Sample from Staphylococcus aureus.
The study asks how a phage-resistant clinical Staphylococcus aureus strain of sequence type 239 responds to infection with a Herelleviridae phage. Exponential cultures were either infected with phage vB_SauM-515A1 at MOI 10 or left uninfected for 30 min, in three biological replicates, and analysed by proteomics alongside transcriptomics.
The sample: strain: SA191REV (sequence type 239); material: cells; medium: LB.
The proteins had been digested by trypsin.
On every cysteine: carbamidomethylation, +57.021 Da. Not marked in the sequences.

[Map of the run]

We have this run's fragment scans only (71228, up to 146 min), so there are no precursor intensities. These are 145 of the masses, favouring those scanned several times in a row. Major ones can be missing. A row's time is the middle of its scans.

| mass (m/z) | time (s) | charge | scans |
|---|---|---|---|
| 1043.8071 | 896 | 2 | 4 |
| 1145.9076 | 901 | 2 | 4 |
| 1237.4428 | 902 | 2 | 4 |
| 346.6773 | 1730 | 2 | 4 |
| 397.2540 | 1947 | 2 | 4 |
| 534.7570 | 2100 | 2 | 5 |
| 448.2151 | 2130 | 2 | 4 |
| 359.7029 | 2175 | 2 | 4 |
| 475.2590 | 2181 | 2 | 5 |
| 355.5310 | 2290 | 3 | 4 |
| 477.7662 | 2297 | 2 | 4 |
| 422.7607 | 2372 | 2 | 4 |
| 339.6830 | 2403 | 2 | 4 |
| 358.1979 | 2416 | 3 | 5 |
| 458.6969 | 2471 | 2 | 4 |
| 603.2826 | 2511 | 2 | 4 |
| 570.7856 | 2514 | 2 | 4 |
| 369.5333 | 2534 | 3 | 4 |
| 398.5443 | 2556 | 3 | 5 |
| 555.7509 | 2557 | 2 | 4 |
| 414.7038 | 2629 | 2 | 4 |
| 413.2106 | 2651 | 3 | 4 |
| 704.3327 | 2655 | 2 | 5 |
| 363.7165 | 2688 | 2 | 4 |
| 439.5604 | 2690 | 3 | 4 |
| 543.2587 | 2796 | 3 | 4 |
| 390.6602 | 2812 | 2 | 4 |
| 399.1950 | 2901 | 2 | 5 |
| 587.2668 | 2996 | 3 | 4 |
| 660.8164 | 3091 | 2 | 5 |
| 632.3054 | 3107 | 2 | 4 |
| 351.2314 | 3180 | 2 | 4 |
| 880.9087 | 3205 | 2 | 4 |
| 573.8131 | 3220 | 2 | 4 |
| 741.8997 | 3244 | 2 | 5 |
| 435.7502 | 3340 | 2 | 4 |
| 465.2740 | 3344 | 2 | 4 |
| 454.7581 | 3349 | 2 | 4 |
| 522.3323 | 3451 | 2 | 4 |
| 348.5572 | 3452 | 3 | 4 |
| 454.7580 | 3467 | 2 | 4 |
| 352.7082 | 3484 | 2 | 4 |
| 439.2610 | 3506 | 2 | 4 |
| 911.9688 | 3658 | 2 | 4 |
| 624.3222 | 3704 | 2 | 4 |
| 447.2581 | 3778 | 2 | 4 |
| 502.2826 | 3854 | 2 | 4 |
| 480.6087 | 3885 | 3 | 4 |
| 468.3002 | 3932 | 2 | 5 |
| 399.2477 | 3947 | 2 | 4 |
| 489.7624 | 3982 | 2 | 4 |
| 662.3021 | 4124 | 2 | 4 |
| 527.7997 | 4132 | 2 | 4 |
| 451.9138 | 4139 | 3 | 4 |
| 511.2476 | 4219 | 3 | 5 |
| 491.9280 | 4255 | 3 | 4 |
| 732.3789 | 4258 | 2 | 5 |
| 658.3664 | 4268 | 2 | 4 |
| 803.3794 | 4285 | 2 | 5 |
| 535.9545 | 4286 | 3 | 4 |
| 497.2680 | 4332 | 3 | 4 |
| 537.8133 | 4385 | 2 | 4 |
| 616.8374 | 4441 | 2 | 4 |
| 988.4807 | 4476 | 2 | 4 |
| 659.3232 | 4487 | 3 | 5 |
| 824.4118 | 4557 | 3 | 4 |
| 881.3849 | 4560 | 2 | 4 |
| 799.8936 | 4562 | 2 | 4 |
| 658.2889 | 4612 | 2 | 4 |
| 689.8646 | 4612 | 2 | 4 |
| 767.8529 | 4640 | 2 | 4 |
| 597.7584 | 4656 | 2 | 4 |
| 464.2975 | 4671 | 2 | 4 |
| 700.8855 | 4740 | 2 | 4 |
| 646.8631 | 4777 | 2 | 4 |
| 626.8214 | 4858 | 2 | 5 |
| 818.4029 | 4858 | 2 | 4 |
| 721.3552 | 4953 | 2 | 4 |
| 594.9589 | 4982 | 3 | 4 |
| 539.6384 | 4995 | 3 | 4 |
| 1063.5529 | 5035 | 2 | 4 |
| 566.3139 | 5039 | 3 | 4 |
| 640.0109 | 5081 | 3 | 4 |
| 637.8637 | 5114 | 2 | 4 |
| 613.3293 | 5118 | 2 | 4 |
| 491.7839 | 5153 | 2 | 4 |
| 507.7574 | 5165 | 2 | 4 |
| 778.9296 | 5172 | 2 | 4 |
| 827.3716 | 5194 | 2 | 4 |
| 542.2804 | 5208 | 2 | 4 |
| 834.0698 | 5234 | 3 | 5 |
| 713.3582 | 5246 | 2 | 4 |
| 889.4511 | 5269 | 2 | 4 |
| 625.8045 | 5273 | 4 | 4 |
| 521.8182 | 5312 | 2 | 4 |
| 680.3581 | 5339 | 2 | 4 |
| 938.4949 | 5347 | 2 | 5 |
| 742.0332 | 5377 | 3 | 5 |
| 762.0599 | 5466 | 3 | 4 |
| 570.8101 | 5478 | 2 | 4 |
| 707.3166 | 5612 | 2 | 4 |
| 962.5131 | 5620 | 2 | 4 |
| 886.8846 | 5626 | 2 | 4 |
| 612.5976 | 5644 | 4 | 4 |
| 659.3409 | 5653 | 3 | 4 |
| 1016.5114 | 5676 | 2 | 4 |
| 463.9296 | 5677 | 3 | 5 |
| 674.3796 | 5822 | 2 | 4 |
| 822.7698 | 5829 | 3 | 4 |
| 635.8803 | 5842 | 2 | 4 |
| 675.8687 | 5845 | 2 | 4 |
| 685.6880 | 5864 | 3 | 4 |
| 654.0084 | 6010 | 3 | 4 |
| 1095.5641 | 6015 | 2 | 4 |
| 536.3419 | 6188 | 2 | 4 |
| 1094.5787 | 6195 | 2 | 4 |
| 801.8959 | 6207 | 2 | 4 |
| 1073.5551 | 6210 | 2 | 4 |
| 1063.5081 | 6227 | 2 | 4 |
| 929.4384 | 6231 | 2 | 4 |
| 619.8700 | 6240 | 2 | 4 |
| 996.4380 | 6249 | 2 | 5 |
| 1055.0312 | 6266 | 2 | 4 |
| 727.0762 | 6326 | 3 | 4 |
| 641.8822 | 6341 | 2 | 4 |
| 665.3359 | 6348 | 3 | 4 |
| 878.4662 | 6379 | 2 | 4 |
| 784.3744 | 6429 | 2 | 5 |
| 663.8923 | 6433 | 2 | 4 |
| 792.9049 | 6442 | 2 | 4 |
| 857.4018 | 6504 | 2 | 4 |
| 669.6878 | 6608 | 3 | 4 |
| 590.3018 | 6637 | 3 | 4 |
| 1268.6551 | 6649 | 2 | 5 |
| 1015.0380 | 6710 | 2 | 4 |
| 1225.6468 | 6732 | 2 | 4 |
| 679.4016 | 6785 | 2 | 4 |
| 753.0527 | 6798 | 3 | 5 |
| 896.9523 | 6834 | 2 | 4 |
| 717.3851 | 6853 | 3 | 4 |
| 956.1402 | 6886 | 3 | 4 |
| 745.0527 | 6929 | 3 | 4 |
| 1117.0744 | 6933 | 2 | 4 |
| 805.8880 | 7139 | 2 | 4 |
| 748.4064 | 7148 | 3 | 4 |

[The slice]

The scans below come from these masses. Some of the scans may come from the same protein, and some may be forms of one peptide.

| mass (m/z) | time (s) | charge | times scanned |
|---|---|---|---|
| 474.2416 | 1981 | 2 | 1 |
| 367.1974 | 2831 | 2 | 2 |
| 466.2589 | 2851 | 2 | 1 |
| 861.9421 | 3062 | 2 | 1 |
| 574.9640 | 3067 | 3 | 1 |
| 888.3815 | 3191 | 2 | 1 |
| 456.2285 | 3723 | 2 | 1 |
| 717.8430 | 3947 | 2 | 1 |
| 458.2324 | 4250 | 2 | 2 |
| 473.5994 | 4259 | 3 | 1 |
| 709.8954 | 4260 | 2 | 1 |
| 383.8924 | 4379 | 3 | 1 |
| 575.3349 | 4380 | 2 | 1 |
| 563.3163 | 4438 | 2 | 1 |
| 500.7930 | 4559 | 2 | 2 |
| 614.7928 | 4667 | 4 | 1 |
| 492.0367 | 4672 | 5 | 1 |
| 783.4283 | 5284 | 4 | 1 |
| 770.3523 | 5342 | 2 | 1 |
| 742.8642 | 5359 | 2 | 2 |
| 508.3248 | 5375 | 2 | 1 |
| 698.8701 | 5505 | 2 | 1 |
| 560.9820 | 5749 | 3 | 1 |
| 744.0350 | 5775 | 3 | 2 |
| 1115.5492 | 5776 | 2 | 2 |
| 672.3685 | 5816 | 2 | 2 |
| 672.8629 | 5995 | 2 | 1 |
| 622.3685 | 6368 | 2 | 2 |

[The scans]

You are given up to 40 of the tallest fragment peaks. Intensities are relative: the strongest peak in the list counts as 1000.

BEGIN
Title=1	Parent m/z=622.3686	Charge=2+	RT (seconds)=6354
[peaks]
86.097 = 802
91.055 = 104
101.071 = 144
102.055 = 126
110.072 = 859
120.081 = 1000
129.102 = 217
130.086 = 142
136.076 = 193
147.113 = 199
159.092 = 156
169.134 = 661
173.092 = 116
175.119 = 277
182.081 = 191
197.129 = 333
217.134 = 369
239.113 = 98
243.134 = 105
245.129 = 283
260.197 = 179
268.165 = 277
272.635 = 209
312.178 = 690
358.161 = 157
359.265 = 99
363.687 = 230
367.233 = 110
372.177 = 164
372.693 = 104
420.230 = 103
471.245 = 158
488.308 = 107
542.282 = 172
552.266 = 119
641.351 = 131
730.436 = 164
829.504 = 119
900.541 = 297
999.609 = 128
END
Peak annotations:
- 147.113: y1
- 260.197: y2
- 359.265: y3
- 488.308: y4
- 730.436: y6
- 829.504: y7
- 900.541: y8
- 999.609: y9
- 245.129: b2
- 129.102: y1-H2O
- 130.086: y1-NH3
- 217.134: a2
- 268.165: int PVA
- 358.161: int EEV
- 367.233: int PVAV
- 372.177: int IEE
- 471.245: int VIEE
- 86.097: Imm-L/I
- 102.055: Imm-E
- 120.081: Imm-F
Best hit: FPVAVIEEVLK
Estimated confidence: 0.99
Source protein: NADH-dependent flavin oxidoreductase (ACR79_04775, A0A0D6HWT3)

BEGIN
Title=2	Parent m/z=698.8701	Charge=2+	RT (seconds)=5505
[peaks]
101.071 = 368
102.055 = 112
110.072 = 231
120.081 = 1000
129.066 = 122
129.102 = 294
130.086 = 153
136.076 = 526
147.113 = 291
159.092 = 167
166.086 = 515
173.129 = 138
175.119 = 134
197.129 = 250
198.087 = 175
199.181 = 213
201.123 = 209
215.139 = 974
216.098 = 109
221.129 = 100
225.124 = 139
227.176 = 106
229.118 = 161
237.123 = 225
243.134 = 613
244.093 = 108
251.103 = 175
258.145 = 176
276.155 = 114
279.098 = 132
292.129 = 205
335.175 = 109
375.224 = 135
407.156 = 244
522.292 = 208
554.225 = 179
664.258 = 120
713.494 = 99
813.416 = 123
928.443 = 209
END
Peak annotations:
- 147.113: y1
- 276.155: y2
- 375.224: y3
- 522.292: y4
- 813.416: y6
- 928.443: y7
- 243.134: b2
- 129.102: y1-H2O
- 130.086: y1-NH3
- 258.145: y2-H2O
- 225.124: b2-H2O
- 102.055: a1
- 215.139: a2
- 199.181: int LL-CO
- 201.123: int LD-CO
- 227.176: int LL
- 229.118: int LD
- 251.103: int DY-CO
- 279.098: int DY
- 292.129: int YQ
- 407.156: int DYQ
- 554.225: int DYQF
- 101.071: Imm-Q
- 120.081: Imm-F
- 136.076: Imm-Y
Best hit: ELLLDYQFVEK
Estimated confidence: 0.99
Source protein: NADH-dependent flavin oxidoreductase (ACR79_04775, A0A0D6HWT3)

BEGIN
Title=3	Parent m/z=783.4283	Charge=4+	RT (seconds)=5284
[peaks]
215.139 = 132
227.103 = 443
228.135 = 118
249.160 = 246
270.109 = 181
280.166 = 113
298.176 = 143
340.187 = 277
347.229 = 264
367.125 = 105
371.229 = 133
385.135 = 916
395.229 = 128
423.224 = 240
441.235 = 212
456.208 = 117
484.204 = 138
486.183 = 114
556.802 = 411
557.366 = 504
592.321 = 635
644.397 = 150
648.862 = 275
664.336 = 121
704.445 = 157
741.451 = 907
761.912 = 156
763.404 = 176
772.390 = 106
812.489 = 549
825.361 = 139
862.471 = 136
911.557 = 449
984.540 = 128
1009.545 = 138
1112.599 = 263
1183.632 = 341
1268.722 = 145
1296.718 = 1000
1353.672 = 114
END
Peak annotations:
- 347.229: y3
- 557.366: y5
- 644.397: y6
- 741.451: y7
- 371.229: y7++
- 812.489: y8
- 911.557: y9
- 984.540: b10
- 1112.599: b11
- 556.802: b11++
- 1183.632: b12
- 592.321: b12++
- 1296.718: b13
- 648.862: b13++
- 761.912: b15++
- 395.229: b4-NH3
- 1268.722: a13
- 215.139: int LT
- 227.103: int PE
- 228.135: int VQ
- 270.109: int PDG
- 280.166: int SPI-H2O
- 298.176: int SPI
- 340.187: int LPE
- 385.135: int PDGD
- 441.235: int PELT
- 484.204: int PDGDV
Best hit: ALVQIHHGGAQALPELTPDGDVVAPSPISLK
Estimated confidence: 0.90
Source protein: NADH-dependent flavin oxidoreductase (ACR79_04775, A0A0D6HWT3)

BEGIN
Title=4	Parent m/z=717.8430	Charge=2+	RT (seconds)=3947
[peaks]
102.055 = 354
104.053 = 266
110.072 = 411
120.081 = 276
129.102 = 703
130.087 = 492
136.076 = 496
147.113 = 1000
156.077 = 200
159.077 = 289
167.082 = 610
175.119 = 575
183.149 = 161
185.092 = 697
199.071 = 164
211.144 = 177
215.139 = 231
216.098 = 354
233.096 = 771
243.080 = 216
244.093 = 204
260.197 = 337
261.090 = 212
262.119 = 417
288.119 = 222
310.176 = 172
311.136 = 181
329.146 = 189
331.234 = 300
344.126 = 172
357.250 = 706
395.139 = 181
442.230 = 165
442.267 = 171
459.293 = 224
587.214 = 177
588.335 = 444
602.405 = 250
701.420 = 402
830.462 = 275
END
Peak annotations:
- 147.113: y1
- 260.197: y2
- 331.234: y3
- 459.293: y4
- 588.335: y5
- 701.420: y6
- 830.462: y7
- 261.090: b2
- 129.102: y1-H2O
- 130.087: y1-NH3
- 442.267: y4-NH3
- 243.080: b2-H2O
- 344.126: b3-H2O
- 587.214: b5-H2O
- 102.055: a1
- 233.096: a2
- 216.098: int TN
- 244.093: int NE
- 311.136: int EQA-H2O
- 329.146: int EQA
- 442.230: int IEQA
- 104.053: Imm-M
Best hit: EMTNEEIEQAIK
Estimated confidence: 0.99
Source protein: NADH-dependent flavin oxidoreductase (ACR79_04775, A0A0D6HWT3)

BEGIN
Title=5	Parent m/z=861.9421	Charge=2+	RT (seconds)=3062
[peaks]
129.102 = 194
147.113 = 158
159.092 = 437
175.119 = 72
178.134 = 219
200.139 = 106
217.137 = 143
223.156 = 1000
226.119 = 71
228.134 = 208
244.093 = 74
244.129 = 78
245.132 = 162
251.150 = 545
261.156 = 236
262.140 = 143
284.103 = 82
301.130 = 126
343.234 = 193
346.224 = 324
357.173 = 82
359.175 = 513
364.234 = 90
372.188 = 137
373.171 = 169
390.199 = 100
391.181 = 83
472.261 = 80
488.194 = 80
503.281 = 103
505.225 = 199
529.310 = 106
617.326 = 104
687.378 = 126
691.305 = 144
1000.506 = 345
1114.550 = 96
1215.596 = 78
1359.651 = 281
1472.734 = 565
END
Peak annotations:
- 175.119: y1
- 529.310: y5
- 687.378: y7
- 1000.506: y10
- 1114.550: y11
- 1215.596: y12
- 1359.651: y14
- 1472.734: y15
- 251.150: b2
- 364.234: b3
- 346.224: b3-H2O
- 223.156: a2
Best hit: HIIGSTNPSEASPGSIR
Estimated confidence: 0.99
Source protein: Nucleoside diphosphate kinase (ndk, P68870)

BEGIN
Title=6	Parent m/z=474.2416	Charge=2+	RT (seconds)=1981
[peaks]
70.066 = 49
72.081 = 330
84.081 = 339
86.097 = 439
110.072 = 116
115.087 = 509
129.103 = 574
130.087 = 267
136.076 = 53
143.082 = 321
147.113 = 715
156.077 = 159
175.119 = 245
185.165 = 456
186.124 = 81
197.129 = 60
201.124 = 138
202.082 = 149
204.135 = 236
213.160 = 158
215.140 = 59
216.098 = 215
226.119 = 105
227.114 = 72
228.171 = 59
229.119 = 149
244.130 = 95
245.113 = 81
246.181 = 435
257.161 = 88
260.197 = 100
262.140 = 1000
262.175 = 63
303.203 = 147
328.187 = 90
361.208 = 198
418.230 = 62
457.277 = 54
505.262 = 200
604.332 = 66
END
Peak annotations:
- 147.113: y1
- 204.135: y2
- 303.203: y3
- 418.230: y4
- 505.262: y5
- 604.332: y6
- 143.082: b2
- 129.103: y1-H2O
- 130.087: y1-NH3
- 186.124: y2-H2O
- 244.130: y5-H2O++
- 115.087: a2
- 72.081: Imm-V
- 84.081: Imm-K-NH3
Best hit: AASNVSDVGK
Estimated confidence: 0.99
Source protein: NADH-dependent flavin oxidoreductase (ACR79_04775, A0A0D6HWT3)

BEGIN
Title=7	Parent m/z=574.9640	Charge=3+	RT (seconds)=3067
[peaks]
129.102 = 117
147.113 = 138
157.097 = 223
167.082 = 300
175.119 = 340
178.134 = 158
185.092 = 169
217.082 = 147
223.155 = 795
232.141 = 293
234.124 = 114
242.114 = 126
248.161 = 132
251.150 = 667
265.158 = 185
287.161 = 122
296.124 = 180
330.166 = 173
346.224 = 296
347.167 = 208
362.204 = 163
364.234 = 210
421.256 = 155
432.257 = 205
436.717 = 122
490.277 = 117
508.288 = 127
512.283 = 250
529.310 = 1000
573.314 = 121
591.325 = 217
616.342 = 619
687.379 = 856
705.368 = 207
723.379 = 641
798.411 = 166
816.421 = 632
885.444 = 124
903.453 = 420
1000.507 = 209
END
The same neutral mass as scan 5, at another charge and at about the same time. Shared peaks include scan 5's b2, b3, y1, y5, y7 and y10.
Peak annotations:
- 175.119: y1
- 432.257: y4
- 529.310: y5
- 265.158: y5++
- 616.342: y6
- 687.379: y7
- 816.421: y8
- 903.453: y9
- 1000.507: y10
- 251.150: b2
- 364.234: b3
- 421.256: b4
- 508.288: b5
- 723.379: b7
- 512.283: y5-NH3
- 798.411: y8-H2O
- 885.444: y9-H2O
- 346.224: b3-H2O
- 490.277: b5-H2O
- 591.325: b6-H2O
- 705.368: b7-H2O
- 223.155: a2
- 157.097: int PS-CO
- 167.082: int PS-H2O
- 185.092: int PS
- 217.082: int SE
- 242.114: int SPG
Best hit: HIIGSTNPSEASPGSIR
Estimated confidence: 0.99
Source protein: Nucleoside diphosphate kinase (ndk, P68870)

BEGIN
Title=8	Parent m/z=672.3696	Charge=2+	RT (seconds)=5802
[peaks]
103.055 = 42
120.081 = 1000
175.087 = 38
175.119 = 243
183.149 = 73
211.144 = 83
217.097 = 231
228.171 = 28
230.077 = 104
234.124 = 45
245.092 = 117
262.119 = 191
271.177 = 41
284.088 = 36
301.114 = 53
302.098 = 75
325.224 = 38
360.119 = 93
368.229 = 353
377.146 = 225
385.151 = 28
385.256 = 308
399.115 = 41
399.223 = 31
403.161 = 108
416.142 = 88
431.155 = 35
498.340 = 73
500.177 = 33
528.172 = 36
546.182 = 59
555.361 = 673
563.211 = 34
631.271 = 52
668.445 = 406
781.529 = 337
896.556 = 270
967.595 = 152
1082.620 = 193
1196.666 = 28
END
Peak annotations:
- 175.119: y1
- 385.256: y3
- 498.340: y4
- 555.361: y5
- 668.445: y6
- 781.529: y7
- 896.556: y8
- 967.595: y9
- 1082.620: y10
- 1196.666: y11
- 262.119: b2
- 377.146: b3
- 563.211: b5
- 271.177: y2-NH3
- 368.229: y3-NH3
- 245.092: b2-NH3
- 360.119: b3-NH3
- 431.155: b4-NH3
- 546.182: b5-NH3
- 234.124: a2
- 183.149: int LP-CO
- 211.144: int LP
- 230.077: int ND
- 301.114: int NDA
- 302.098: int DAD
- 399.223: int DLIG
- 416.142: int NDAD
- 120.081: Imm-F
Best hit: FNDADLIGLPLR
Estimated confidence: 0.99
Source protein: Proline--tRNA ligase (proS, Q99UK9)

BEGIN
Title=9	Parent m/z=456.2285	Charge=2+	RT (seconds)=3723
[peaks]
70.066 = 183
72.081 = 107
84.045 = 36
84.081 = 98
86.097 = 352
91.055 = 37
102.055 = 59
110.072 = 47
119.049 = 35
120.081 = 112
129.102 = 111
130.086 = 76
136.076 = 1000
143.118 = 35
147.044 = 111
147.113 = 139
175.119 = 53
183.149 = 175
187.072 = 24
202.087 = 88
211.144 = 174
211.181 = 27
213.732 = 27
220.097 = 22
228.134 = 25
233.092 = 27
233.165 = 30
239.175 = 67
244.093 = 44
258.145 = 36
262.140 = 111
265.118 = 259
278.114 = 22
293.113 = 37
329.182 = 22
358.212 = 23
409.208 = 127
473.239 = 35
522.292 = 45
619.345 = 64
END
Peak annotations:
- 147.113: y1
- 262.140: y2
- 409.208: y3
- 522.292: y4
- 619.345: y5
- 293.113: b2
- 129.102: y1-H2O
- 130.086: y1-NH3
- 265.118: a2
- 183.149: int PL-CO
- 211.144: int PL
- 358.212: int PLF
- 473.239: int PLFD
- 70.066: Imm-P
- 84.045: Imm-E-H2O
- 84.081: Imm-K-NH3
- 86.097: Imm-L/I
- 102.055: Imm-E
- 120.081: Imm-F
- 136.076: Imm-Y
Best hit: YEPLFDK
Estimated confidence: 0.99
Source protein: NADH-dependent flavin oxidoreductase (ACR79_04775, A0A0D6HWT3)

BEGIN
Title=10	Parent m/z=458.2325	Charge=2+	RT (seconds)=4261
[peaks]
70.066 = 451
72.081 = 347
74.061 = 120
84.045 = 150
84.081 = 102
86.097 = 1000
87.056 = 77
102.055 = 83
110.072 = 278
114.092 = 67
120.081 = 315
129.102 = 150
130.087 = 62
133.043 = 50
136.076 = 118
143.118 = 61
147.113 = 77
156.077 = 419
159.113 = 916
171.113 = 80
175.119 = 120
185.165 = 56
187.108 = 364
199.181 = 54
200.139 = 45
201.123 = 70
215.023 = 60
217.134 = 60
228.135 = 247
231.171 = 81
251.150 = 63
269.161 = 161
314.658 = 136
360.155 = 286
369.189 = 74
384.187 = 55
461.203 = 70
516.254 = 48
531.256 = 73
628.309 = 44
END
Peak annotations:
- 156.077: y1
- 269.161: y2
- 384.187: y3
- 531.256: y4
- 628.309: y5
- 314.658: y5++
- 187.108: b2
- 251.150: y2-H2O
- 159.113: a2
- 201.123: int VT
- 360.155: int PFD
- 461.203: int TPFD
- 70.066: Imm-P
- 72.081: Imm-V
- 74.061: Imm-T
- 86.097: Imm-L/I
- 110.072: Imm-H
- 120.081: Imm-F
Best hit: SVTPFDLH
Estimated confidence: 0.99
Source protein: Proline--tRNA ligase (proS, Q99UK9)

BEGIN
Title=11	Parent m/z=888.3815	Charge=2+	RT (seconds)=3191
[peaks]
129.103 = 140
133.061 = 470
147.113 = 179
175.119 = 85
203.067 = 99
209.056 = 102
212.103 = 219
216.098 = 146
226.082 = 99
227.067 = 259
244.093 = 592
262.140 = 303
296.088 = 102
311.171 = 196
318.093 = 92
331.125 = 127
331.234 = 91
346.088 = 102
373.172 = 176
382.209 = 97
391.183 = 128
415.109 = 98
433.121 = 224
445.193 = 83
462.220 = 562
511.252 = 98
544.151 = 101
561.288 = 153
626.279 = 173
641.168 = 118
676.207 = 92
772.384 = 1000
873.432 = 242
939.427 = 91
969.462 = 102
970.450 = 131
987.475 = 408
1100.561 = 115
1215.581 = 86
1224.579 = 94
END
Peak annotations:
- 147.113: y1
- 262.140: y2
- 391.183: y3
- 462.220: y4
- 561.288: y5
- 772.384: y7
- 873.432: y8
- 987.475: y9
- 1100.561: y10
- 1215.581: y11
- 244.093: b2
- 331.125: b3
- 676.207: b6
- 129.103: y1-H2O
- 373.172: y3-H2O
- 445.193: y4-NH3
- 969.462: y9-H2O
- 970.450: y9-NH3
- 226.082: b2-H2O
- 227.067: b2-NH3
- 544.151: b5-NH3
- 216.098: a2
- 203.067: int SD
- 212.103: int PN
- 311.171: int PNV
- 318.093: int SDD
- 346.088: int DDD
- 382.209: int PNVA
- 433.121: int SDDD
- 511.252: int PNVAE
- 626.279: int PNVAED
Best hit: DQSDDDINTPNVAEDK
Estimated confidence: 0.99
Source protein: Calcium-binding protein (GQX37_14350, A0A850G2G3)

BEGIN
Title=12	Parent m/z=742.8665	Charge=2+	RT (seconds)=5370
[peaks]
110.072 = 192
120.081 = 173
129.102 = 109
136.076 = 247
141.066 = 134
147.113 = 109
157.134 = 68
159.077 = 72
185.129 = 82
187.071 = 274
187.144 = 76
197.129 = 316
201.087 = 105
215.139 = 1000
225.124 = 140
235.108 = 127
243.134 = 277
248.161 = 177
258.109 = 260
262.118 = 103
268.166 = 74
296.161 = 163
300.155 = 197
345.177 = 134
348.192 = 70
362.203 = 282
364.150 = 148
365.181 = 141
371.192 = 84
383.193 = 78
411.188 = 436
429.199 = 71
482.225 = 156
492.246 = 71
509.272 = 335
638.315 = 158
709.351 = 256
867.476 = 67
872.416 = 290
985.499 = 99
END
Peak annotations:
- 147.113: y1
- 248.161: y2
- 362.203: y3
- 509.272: y4
- 638.315: y5
- 709.351: y6
- 872.416: y7
- 985.499: y8
- 243.134: b2
- 429.199: b4
- 129.102: y1-H2O
- 345.177: y3-NH3
- 492.246: y4-NH3
- 225.124: b2-H2O
- 296.161: b3-H2O
- 411.188: b4-H2O
- 482.225: b5-H2O
- 215.139: a2
- 157.134: int LA-CO
- 159.077: int AD-CO
- 185.129: int LA
- 187.071: int AD
- 201.087: int AE
- 235.108: int YA
- 258.109: int ADA
- 262.118: int FN
- 300.155: int LAD
- 348.192: int ALY
- 364.150: int YAE
- 371.192: int LADA
- 120.081: Imm-F
- 136.076: Imm-Y
Best hit: ELADALYAEFNTK
Estimated confidence: 0.99
Source protein: Proline--tRNA ligase (proS, Q99UK9)

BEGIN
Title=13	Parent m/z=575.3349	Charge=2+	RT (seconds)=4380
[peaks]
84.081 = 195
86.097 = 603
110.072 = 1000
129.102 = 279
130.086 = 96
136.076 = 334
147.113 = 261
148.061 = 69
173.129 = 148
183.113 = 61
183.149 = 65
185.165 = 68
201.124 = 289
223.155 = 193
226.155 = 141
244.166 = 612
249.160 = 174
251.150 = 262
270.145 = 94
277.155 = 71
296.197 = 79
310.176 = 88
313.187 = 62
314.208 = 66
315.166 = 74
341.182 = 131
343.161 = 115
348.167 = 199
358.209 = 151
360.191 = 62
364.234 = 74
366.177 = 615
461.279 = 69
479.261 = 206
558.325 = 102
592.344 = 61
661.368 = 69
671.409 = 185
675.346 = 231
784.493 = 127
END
Peak annotations:
- 147.113: y1
- 244.166: y2
- 358.209: y3
- 558.325: y5
- 671.409: y6
- 784.493: y7
- 461.279: y8++
- 366.177: b3
- 479.261: b4
- 592.344: b5
- 129.102: y1-H2O
- 130.086: y1-NH3
- 226.155: y2-H2O
- 341.182: y3-NH3
- 348.167: b3-H2O
- 661.368: b6-H2O
- 201.124: a2
- 223.155: int LH-CO
- 251.150: int LH
- 296.197: int LIS-H2O
- 314.208: int LIS
- 315.166: int SIN
- 364.234: int LHL
- 84.081: Imm-K-NH3
- 86.097: Imm-L/I
- 110.072: Imm-H
Best hit: DLHLISINPK
Estimated confidence: 0.99
Source protein: Proline--tRNA ligase (proS, Q99UK9)

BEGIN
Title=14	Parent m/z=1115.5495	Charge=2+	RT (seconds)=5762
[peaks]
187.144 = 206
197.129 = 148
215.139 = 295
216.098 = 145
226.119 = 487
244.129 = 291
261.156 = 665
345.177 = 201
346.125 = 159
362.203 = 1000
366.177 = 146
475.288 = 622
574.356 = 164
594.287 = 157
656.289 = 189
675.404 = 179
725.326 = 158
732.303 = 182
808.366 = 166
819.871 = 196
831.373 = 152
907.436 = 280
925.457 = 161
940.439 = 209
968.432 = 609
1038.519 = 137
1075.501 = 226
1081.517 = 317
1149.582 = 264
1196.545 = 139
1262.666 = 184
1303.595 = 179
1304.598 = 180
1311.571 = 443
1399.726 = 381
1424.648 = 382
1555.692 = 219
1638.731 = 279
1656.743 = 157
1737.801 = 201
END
Peak annotations:
- 261.156: y2
- 362.203: y3
- 475.288: y4
- 574.356: y5
- 675.404: y6
- 1149.582: y10
- 1262.666: y11
- 1399.726: y12
- 215.139: b2
- 732.303: b7
- 831.373: b8
- 968.432: b9
- 1081.517: b10
- 1196.545: b11
- 1311.571: b12
- 656.289: b12++
- 1424.648: b13
- 1555.692: b14
- 1656.743: b15
- 244.129: y2-NH3
- 345.177: y3-NH3
- 197.129: b2-H2O
- 1638.731: b15-H2O
- 819.871: b15-H2O++
- 1737.801: b16-H2O
- 187.144: a2
- 940.439: a9
- 216.098: int TN
- 346.125: int SEE
- 366.177: int EVH
Best hit: LTGDSEEVHIDDLMTVITNK
Estimated confidence: 0.99
Source protein: Proline--tRNA ligase (proS, Q99UK9)

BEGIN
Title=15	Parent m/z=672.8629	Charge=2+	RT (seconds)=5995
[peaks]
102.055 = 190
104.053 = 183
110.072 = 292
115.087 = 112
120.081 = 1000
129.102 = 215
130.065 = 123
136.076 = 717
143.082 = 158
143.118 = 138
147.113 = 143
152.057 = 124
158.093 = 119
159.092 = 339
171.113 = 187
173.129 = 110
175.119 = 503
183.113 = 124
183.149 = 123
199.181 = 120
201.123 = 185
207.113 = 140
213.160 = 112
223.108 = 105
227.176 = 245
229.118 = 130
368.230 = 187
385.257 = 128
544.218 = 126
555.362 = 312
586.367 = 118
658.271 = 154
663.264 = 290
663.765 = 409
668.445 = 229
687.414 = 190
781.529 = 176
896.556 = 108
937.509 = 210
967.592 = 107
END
Against scan 8, the neutral mass is about 0.99 Da heavier. Recurring here: scan 8's y1, y3, y5, y6, y7, y8 and y9.
Peak annotations:
- 175.119: y1
- 385.257: y3
- 555.362: y5
- 668.445: y6
- 781.529: y7
- 896.556: y8
- 967.592: y9
- 158.093: y1-NH3
- 368.230: y3-NH3
- 120.081: Imm-F
Best hit: FN(+0.98)DADLIGLPLR
Estimated confidence: 0.98
Source protein: Proline--tRNA ligase (proS, Q99UK9)

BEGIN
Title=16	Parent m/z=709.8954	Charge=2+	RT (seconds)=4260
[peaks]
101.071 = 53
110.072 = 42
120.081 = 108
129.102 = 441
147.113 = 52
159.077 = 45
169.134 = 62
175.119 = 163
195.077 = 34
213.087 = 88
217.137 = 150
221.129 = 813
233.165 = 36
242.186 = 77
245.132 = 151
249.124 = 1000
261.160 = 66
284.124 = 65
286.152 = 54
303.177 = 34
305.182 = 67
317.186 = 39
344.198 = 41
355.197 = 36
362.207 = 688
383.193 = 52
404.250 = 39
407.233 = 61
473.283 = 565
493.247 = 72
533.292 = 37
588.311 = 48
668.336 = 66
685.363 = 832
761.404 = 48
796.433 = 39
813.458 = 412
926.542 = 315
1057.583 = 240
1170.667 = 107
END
Peak annotations:
- 175.119: y1
- 303.177: y2
- 473.283: y4
- 588.311: y5
- 685.363: y6
- 813.458: y7
- 407.233: y7++
- 926.542: y8
- 1057.583: y9
- 1170.667: y10
- 249.124: b2
- 362.207: b3
- 493.247: b4
- 286.152: y2-NH3
- 668.336: y6-NH3
- 796.433: y7-NH3
- 344.198: b3-H2O
- 221.129: a2
- 213.087: int PD
- 217.137: int LM-CO
- 233.165: int FL-CO
- 242.186: int IK
- 245.132: int LM
- 261.160: int FL
- 284.124: int PDA
- 383.193: int PDAV
- 101.071: Imm-Q
- 120.081: Imm-F
Best hit: TFLMIKPDAVQR
Estimated confidence: 0.99
Source protein: Nucleoside diphosphate kinase (ndk, P68870)
Apparently also in the isolation window: ETLSNIEVEVSAK/2 at m/z 709.87, with y1 147.113, y3 305.182, y4 404.250, y5 533.292, y7 761.404

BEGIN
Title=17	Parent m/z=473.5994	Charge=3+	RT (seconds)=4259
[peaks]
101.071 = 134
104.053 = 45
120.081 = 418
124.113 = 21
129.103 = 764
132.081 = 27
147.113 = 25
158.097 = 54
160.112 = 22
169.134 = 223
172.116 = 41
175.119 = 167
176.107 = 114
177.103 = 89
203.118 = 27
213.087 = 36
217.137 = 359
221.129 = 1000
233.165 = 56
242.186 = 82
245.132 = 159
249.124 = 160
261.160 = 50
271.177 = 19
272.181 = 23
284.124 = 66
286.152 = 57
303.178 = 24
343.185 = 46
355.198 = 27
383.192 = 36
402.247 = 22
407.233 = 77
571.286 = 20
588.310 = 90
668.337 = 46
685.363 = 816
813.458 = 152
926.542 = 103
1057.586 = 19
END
Same neutral mass as scan 16, in a different charge state and at about the same time. Recurring here: scan 16's y1, y2, y5, y6, y7, y7++, y8 and y9.
Peak annotations:
- 175.119: y1
- 303.178: y2
- 402.247: y3
- 588.310: y5
- 685.363: y6
- 343.185: y6++
- 813.458: y7
- 407.233: y7++
- 926.542: y8
- 1057.586: y9
- 249.124: b2
- 286.152: y2-NH3
- 571.286: y5-NH3
- 668.337: y6-NH3
- 221.129: a2
- 213.087: int PD
- 217.137: int LM-CO
- 233.165: int FL-CO
- 242.186: int IK
- 245.132: int LM
- 261.160: int FL
- 284.124: int PDA
- 383.192: int PDAV
- 101.071: Imm-Q
- 104.053: Imm-M
- 120.081: Imm-F
Best hit: TFLMIKPDAVQR
Estimated confidence: 0.99
Source protein: Nucleoside diphosphate kinase (ndk, P68870)

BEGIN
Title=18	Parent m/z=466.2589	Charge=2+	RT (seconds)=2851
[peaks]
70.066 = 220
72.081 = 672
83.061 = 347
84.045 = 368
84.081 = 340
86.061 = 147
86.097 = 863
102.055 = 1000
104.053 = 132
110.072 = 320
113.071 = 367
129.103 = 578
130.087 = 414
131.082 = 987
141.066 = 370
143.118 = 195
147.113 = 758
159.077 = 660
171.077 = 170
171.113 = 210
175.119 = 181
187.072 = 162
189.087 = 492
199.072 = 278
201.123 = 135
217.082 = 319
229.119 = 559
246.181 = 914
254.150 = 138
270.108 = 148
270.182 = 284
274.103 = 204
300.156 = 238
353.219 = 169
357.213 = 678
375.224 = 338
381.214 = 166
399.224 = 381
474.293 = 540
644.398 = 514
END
Peak annotations:
- 147.113: y1
- 246.181: y2
- 375.224: y3
- 474.293: y4
- 644.398: y6
- 159.077: b2
- 129.103: y1-H2O
- 130.087: y1-NH3
- 357.213: y3-H2O
- 141.066: b2-H2O
- 270.108: b3-H2O
- 131.082: a2
- 143.118: int GI-CO
- 171.113: int GI
- 187.072: int EG
- 189.087: int SE-CO
- 199.072: int SE-H2O
- 201.123: int VE-CO
- 217.082: int SE
- 229.119: int VE
- 270.182: int GIV
- 274.103: int SEG
- 300.156: int EGI
- 399.224: int EGIV
- 72.081: Imm-V
- 84.045: Imm-E-H2O
- 84.081: Imm-K-NH3
- 86.097: Imm-L/I
- 102.055: Imm-E
Best hit: ASEGIVEVK
Estimated confidence: 0.99
Source protein: Proline--tRNA ligase (proS, Q99UK9)

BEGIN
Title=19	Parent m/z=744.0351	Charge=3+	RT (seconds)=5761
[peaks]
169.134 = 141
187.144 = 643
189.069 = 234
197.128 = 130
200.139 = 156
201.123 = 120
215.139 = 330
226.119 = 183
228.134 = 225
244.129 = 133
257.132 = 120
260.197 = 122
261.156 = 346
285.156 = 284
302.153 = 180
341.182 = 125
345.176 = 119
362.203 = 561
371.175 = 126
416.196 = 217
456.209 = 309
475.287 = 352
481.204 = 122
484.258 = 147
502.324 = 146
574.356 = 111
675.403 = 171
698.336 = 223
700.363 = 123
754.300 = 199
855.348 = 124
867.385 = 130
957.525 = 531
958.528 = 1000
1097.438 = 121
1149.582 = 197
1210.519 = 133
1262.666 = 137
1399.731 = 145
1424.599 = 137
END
The same neutral mass as scan 14, in a different charge state and at about the same time. The peaks in common include that scan's y2, y3, y4, y5, y6, y10, y11 and y12.
Peak annotations:
- 261.156: y2
- 362.203: y3
- 475.287: y4
- 574.356: y5
- 675.403: y6
- 1149.582: y10
- 1262.666: y11
- 1399.731: y12
- 700.363: y12++
- 215.139: b2
- 244.129: y2-NH3
- 345.176: y3-NH3
- 197.128: b2-H2O
- 456.209: b5-H2O
- 187.144: a2
- 201.123: int TV
- 481.204: int HIDD
Best hit: LTGDSEEVHIDDLMTVITNK
Estimated confidence: 0.90
Source protein: Proline--tRNA ligase (proS, Q99UK9)

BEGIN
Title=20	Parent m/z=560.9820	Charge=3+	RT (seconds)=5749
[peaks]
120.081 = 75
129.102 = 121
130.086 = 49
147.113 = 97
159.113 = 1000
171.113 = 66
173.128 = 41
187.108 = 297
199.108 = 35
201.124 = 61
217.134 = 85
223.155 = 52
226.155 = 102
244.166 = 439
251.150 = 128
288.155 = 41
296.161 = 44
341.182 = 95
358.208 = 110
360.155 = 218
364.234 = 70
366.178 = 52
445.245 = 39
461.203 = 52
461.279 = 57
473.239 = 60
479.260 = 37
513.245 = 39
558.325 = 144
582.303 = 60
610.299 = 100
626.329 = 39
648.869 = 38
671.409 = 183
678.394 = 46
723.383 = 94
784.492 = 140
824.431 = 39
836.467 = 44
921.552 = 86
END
Compared with scan 13, this peptide measures about 531.27 Da heavier. The peaks in common include scan 13's y1, y2, y3, y5, y6, y7 and y8++.
Peak annotations:
- 147.113: y1
- 244.166: y2
- 358.208: y3
- 558.325: y5
- 671.409: y6
- 784.492: y7
- 921.552: y8
- 461.279: y8++
- 648.869: y11++
- 187.108: b2
- 288.155: b3
- 129.102: y1-H2O
- 130.086: y1-NH3
- 226.155: y2-H2O
- 341.182: y3-NH3
- 159.113: a2
- 171.113: int TP-CO
- 173.128: int VT-CO
- 199.108: int TP
- 201.124: int VT
- 223.155: int LH-CO
- 251.150: int LH
- 360.155: int PFD
- 364.234: int LHL
- 366.178: int DLH
- 445.245: int VTPF
- 461.203: int TPFD
- 473.239: int PFDL
- 479.260: int DLHL
- 513.245: int FDLH
- 610.299: int PFDLH
- 723.383: int PFDLHL
- 120.081: Imm-F
Best hit: SVTPFDLHLISINPK
Estimated confidence: 0.99
Source protein: Proline--tRNA ligase (proS, Q99UK9)

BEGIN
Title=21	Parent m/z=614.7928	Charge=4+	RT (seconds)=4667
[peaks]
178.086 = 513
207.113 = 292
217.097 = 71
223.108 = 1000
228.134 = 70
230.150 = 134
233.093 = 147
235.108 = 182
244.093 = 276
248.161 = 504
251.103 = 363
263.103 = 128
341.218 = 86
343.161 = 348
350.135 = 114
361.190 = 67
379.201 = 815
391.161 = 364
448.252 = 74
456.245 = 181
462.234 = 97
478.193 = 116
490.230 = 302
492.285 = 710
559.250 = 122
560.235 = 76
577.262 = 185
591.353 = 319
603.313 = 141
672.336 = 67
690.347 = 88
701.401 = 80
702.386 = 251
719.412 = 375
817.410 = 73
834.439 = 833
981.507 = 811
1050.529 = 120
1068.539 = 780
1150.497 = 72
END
Peak annotations:
- 448.252: y4
- 1150.497: y10
Best hit: ISHMPIDYIHVSMMDTHATTR
Estimated confidence: 0.60
Source protein: NADH-dependent flavin oxidoreductase (ACR79_04775, A0A0D6HWT3), if the peptide is right

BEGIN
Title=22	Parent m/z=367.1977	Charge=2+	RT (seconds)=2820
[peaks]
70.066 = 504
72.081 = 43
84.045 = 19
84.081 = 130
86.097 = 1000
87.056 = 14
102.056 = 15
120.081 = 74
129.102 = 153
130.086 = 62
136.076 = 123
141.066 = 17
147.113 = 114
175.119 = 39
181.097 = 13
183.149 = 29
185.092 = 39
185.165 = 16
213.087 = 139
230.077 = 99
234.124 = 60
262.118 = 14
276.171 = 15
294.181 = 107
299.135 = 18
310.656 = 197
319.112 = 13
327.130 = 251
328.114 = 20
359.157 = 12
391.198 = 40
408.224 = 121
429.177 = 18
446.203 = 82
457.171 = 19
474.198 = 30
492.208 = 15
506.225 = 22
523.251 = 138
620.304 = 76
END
Peak annotations: no ion series assigned
Best hit: no reliable match

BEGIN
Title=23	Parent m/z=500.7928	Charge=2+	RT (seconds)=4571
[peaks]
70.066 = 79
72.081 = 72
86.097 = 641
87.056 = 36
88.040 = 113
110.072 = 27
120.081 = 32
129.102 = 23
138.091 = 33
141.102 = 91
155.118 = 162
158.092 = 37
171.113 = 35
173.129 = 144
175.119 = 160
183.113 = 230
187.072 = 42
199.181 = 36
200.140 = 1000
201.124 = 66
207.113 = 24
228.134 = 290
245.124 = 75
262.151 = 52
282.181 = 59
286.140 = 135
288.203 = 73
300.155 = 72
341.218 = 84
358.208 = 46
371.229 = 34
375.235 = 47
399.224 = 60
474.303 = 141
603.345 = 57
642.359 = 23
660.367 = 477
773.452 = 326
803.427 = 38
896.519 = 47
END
Peak annotations:
- 175.119: y1
- 262.151: y2
- 375.235: y3
- 474.303: y4
- 603.345: y5
- 660.367: y6
- 773.452: y7
- 228.134: b2
- 341.218: b3
- 158.092: y1-NH3
- 245.124: y2-NH3
- 358.208: y3-NH3
- 642.359: y6-H2O
- 87.056: a1
- 200.140: a2
- 171.113: int IG
- 173.129: int IS-CO
- 183.113: int IS-H2O
- 187.072: int GE
- 201.124: int IS
- 286.140: int GEV
- 300.155: int IGE
- 399.224: int IGEV
- 72.081: Imm-V
- 86.097: Imm-L/I
Best hit: NLIGEVISR
Estimated confidence: 0.99
Source protein: Nucleoside diphosphate kinase (ndk, P68870)

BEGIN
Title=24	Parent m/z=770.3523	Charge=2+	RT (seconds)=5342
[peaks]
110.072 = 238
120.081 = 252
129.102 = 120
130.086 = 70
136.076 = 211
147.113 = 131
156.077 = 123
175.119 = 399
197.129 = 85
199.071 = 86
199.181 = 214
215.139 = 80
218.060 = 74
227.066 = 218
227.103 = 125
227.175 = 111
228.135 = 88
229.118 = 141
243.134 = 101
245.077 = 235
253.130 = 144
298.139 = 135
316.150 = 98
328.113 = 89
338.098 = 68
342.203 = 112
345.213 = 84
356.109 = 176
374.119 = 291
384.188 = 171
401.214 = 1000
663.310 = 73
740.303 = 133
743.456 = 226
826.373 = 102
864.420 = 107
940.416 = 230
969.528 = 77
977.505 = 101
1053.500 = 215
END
Peak annotations:
- 175.119: y1
- 401.214: y3
- 663.310: y5
- 826.373: y6
- 940.416: y7
- 1053.500: y8
- 245.077: b2
- 374.119: b3
- 384.188: y3-NH3
- 227.066: b2-H2O
- 356.109: b3-H2O
- 199.181: int II-CO
- 215.139: int EI-CO
- 227.103: int PE
- 227.175: int II
- 228.135: int IN
- 243.134: int EI
- 120.081: Imm-F
- 136.076: Imm-Y
Best hit: EDEIINYFDPER
Estimated confidence: 0.99
Source protein: NADH-dependent flavin oxidoreductase (ACR79_04775, A0A0D6HWT3)

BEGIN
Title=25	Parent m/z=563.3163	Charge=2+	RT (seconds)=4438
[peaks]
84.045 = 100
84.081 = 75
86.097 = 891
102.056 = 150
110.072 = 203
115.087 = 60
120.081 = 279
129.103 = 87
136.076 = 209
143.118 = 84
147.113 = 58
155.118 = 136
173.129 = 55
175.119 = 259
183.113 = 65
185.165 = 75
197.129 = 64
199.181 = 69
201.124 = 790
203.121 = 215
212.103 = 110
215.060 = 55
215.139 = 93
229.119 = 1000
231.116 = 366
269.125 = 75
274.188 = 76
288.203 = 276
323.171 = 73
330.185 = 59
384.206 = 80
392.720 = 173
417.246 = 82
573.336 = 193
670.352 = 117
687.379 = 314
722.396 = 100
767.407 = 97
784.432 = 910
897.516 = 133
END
Peak annotations:
- 175.119: y1
- 288.203: y2
- 417.246: y3
- 573.336: y5
- 687.379: y6
- 784.432: y7
- 392.720: y7++
- 897.516: y8
- 229.119: b2
- 670.352: y6-NH3
- 767.407: y7-NH3
- 384.206: y7-NH3++
- 201.124: a2
- 212.103: int PN
- 269.125: int PNG
- 84.045: Imm-E-H2O
- 86.097: Imm-L/I
- 102.056: Imm-E
Best hit: VELPNGVELR
Estimated confidence: 0.99
Source protein: NADH-dependent flavin oxidoreductase (ACR79_04775, A0A0D6HWT3)

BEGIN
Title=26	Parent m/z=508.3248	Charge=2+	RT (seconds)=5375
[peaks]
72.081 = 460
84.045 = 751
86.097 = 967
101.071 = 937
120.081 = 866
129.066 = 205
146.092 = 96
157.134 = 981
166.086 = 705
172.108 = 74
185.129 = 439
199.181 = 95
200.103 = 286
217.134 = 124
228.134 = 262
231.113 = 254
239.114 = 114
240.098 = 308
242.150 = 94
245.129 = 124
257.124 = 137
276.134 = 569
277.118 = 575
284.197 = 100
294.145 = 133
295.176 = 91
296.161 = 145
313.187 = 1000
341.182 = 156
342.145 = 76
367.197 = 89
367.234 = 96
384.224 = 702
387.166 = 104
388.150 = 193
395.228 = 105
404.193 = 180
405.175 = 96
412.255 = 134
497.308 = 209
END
Peak annotations: no ion series assigned
Best hit: unknown

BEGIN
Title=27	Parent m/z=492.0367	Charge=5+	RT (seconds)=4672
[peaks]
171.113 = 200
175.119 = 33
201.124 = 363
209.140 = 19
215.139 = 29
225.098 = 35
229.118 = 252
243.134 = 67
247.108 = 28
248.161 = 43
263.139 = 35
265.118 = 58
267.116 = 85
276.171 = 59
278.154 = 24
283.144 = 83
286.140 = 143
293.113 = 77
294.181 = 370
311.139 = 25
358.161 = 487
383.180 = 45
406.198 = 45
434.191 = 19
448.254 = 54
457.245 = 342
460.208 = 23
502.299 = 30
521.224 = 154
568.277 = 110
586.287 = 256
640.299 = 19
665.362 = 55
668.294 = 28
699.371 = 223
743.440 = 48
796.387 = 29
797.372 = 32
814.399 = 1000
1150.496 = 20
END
Peak annotations:
- 175.119: y1
- 276.171: y2
- 448.254: y4
- 1150.496: y10
- 201.124: b2
- 568.277: y5-NH3
Best hit: ISHMPIDYIHVSMMDTHATTR
Estimated confidence: 0.90
Source protein: NADH-dependent flavin oxidoreductase (ACR79_04775, A0A0D6HWT3)

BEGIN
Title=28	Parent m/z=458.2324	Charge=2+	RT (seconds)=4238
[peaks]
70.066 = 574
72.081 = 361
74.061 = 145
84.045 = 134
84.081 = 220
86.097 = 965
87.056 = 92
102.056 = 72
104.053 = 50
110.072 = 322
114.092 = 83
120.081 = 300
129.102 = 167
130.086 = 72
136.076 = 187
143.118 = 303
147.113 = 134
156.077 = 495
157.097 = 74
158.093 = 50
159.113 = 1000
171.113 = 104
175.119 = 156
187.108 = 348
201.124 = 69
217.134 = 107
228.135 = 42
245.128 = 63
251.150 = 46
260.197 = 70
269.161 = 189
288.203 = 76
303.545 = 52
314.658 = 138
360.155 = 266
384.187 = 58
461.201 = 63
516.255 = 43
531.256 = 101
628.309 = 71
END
The same precursor as scan 10 and at about the same time. Recurring here: that scan's b2, y1, y2, y3, y4, y5 and y5++.
Peak annotations:
- 156.077: y1
- 269.161: y2
- 384.187: y3
- 531.256: y4
- 628.309: y5
- 314.658: y5++
- 187.108: b2
- 251.150: y2-H2O
- 159.113: a2
- 201.124: int VT
- 217.134: int PF-CO
- 245.128: int PF
- 360.155: int PFD
- 461.201: int TPFD
- 70.066: Imm-P
- 72.081: Imm-V
- 74.061: Imm-T
- 86.097: Imm-L/I
- 110.072: Imm-H
- 120.081: Imm-F
Best hit: SVTPFDLH
Estimated confidence: 0.99
Source protein: Proline--tRNA ligase (proS, Q99UK9)

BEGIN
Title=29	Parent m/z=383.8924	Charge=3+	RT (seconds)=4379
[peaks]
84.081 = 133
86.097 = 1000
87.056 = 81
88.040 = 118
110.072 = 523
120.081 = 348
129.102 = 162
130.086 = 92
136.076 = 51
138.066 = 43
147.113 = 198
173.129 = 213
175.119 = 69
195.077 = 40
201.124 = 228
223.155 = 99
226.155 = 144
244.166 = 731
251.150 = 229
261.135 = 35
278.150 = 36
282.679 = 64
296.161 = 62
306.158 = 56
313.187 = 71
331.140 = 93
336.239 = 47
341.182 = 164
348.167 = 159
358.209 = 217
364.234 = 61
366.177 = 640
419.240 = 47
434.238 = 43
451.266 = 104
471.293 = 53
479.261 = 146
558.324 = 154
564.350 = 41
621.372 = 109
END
The same neutral mass as scan 13, at another charge and at about the same time. The peaks in common include scan 13's b3, b4, y1, y2, y3 and y5.
Peak annotations:
- 147.113: y1
- 244.166: y2
- 358.209: y3
- 471.293: y4
- 558.324: y5
- 366.177: b3
- 479.261: b4
- 129.102: y1-H2O
- 130.086: y1-NH3
- 226.155: y2-H2O
- 341.182: y3-NH3
- 348.167: b3-H2O
- 88.040: a1
- 201.124: a2
- 451.266: a4
- 223.155: int LH-CO
- 251.150: int LH
- 364.234: int LHL
- 84.081: Imm-K-NH3
- 86.097: Imm-L/I
- 87.056: Imm-N
- 110.072: Imm-H
Best hit: DLHLISINPK
Estimated confidence: 0.99
Source protein: Proline--tRNA ligase (proS, Q99UK9)

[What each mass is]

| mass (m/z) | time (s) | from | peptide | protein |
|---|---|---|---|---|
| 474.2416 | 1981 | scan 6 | AASNVSDVGK | NADH-dependent flavin oxidoreductase (A0A0D6HWT3) |
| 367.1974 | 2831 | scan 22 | no label | - |
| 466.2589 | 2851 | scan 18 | ASEGIVEVK | proS |
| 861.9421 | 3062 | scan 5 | HIIGSTNPSEASPGSIR | ndk |
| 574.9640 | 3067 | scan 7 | HIIGSTNPSEASPGSIR | ndk |
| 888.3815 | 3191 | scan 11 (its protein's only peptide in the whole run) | DQSDDDINTPNVAEDK | Calcium-binding protein (A0A850G2G3) (rests on one peptide) |
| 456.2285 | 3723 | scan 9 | YEPLFDK | NADH-dependent flavin oxidoreductase (A0A0D6HWT3) |
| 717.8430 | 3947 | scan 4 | EMTNEEIEQAIK | NADH-dependent flavin oxidoreductase (A0A0D6HWT3) |
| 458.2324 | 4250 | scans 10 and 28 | SVTPFDLH | proS |
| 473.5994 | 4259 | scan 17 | TFLMIKPDAVQR | ndk |
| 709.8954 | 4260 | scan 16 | TFLMIKPDAVQR | ndk |
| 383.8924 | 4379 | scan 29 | DLHLISINPK | proS |
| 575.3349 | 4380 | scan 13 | DLHLISINPK | proS |
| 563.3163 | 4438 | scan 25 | VELPNGVELR | NADH-dependent flavin oxidoreductase (A0A0D6HWT3) |
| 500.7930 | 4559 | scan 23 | NLIGEVISR | ndk |
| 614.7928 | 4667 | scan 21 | ISHMPIDYIHVSMMDTHATTR (uncertain) | NADH-dependent flavin oxidoreductase (A0A0D6HWT3), if the peptide is right |
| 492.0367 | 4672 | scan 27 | ISHMPIDYIHVSMMDTHATTR | NADH-dependent flavin oxidoreductase (A0A0D6HWT3) |
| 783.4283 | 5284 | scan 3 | ALVQIHHGGAQALPELTPDGDVVAPSPISLK | NADH-dependent flavin oxidoreductase (A0A0D6HWT3) |
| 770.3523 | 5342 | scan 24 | EDEIINYFDPER | NADH-dependent flavin oxidoreductase (A0A0D6HWT3) |
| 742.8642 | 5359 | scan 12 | ELADALYAEFNTK | proS |
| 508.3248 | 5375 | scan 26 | no label | - |
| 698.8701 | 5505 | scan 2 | ELLLDYQFVEK | NADH-dependent flavin oxidoreductase (A0A0D6HWT3) |
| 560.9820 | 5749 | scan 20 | SVTPFDLHLISINPK | proS |
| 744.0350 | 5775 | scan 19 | LTGDSEEVHIDDLMTVITNK | proS |
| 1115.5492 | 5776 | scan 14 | LTGDSEEVHIDDLMTVITNK | proS |
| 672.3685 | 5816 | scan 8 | FNDADLIGLPLR | proS |
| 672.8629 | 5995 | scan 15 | FN(+0.98)DADLIGLPLR | proS |
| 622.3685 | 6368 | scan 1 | FPVAVIEEVLK | NADH-dependent flavin oxidoreductase (A0A0D6HWT3) |

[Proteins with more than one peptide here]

- Scans 1, 2, 3, 4, 6, 9, 24, 25 and 27: 9 peptides of NADH-dependent flavin oxidoreductase (ACR79_04775, A0A0D6HWT3). These scans cover residues 5-21, 61-70, 101-131, 143-154, 202-212, 250-270, 322-332 and 338-349 of its 375 residues. Scan 21 may belong here too.
- Scans 5, 7, 16, 17 and 23: 3 peptides of Nucleoside diphosphate kinase (ndk, P68870). These scans cover residues 4-24 and 86-102 of its 149 residues.
- Scans 8, 10, 12, 13, 14, 15, 18, 19, 20, 28 and 29: 7 peptides of Proline--tRNA ligase (proS, Q99UK9). These scans cover residues 466-480, 486-498, 514-525, 532-540 and 543-562 of its 567 residues.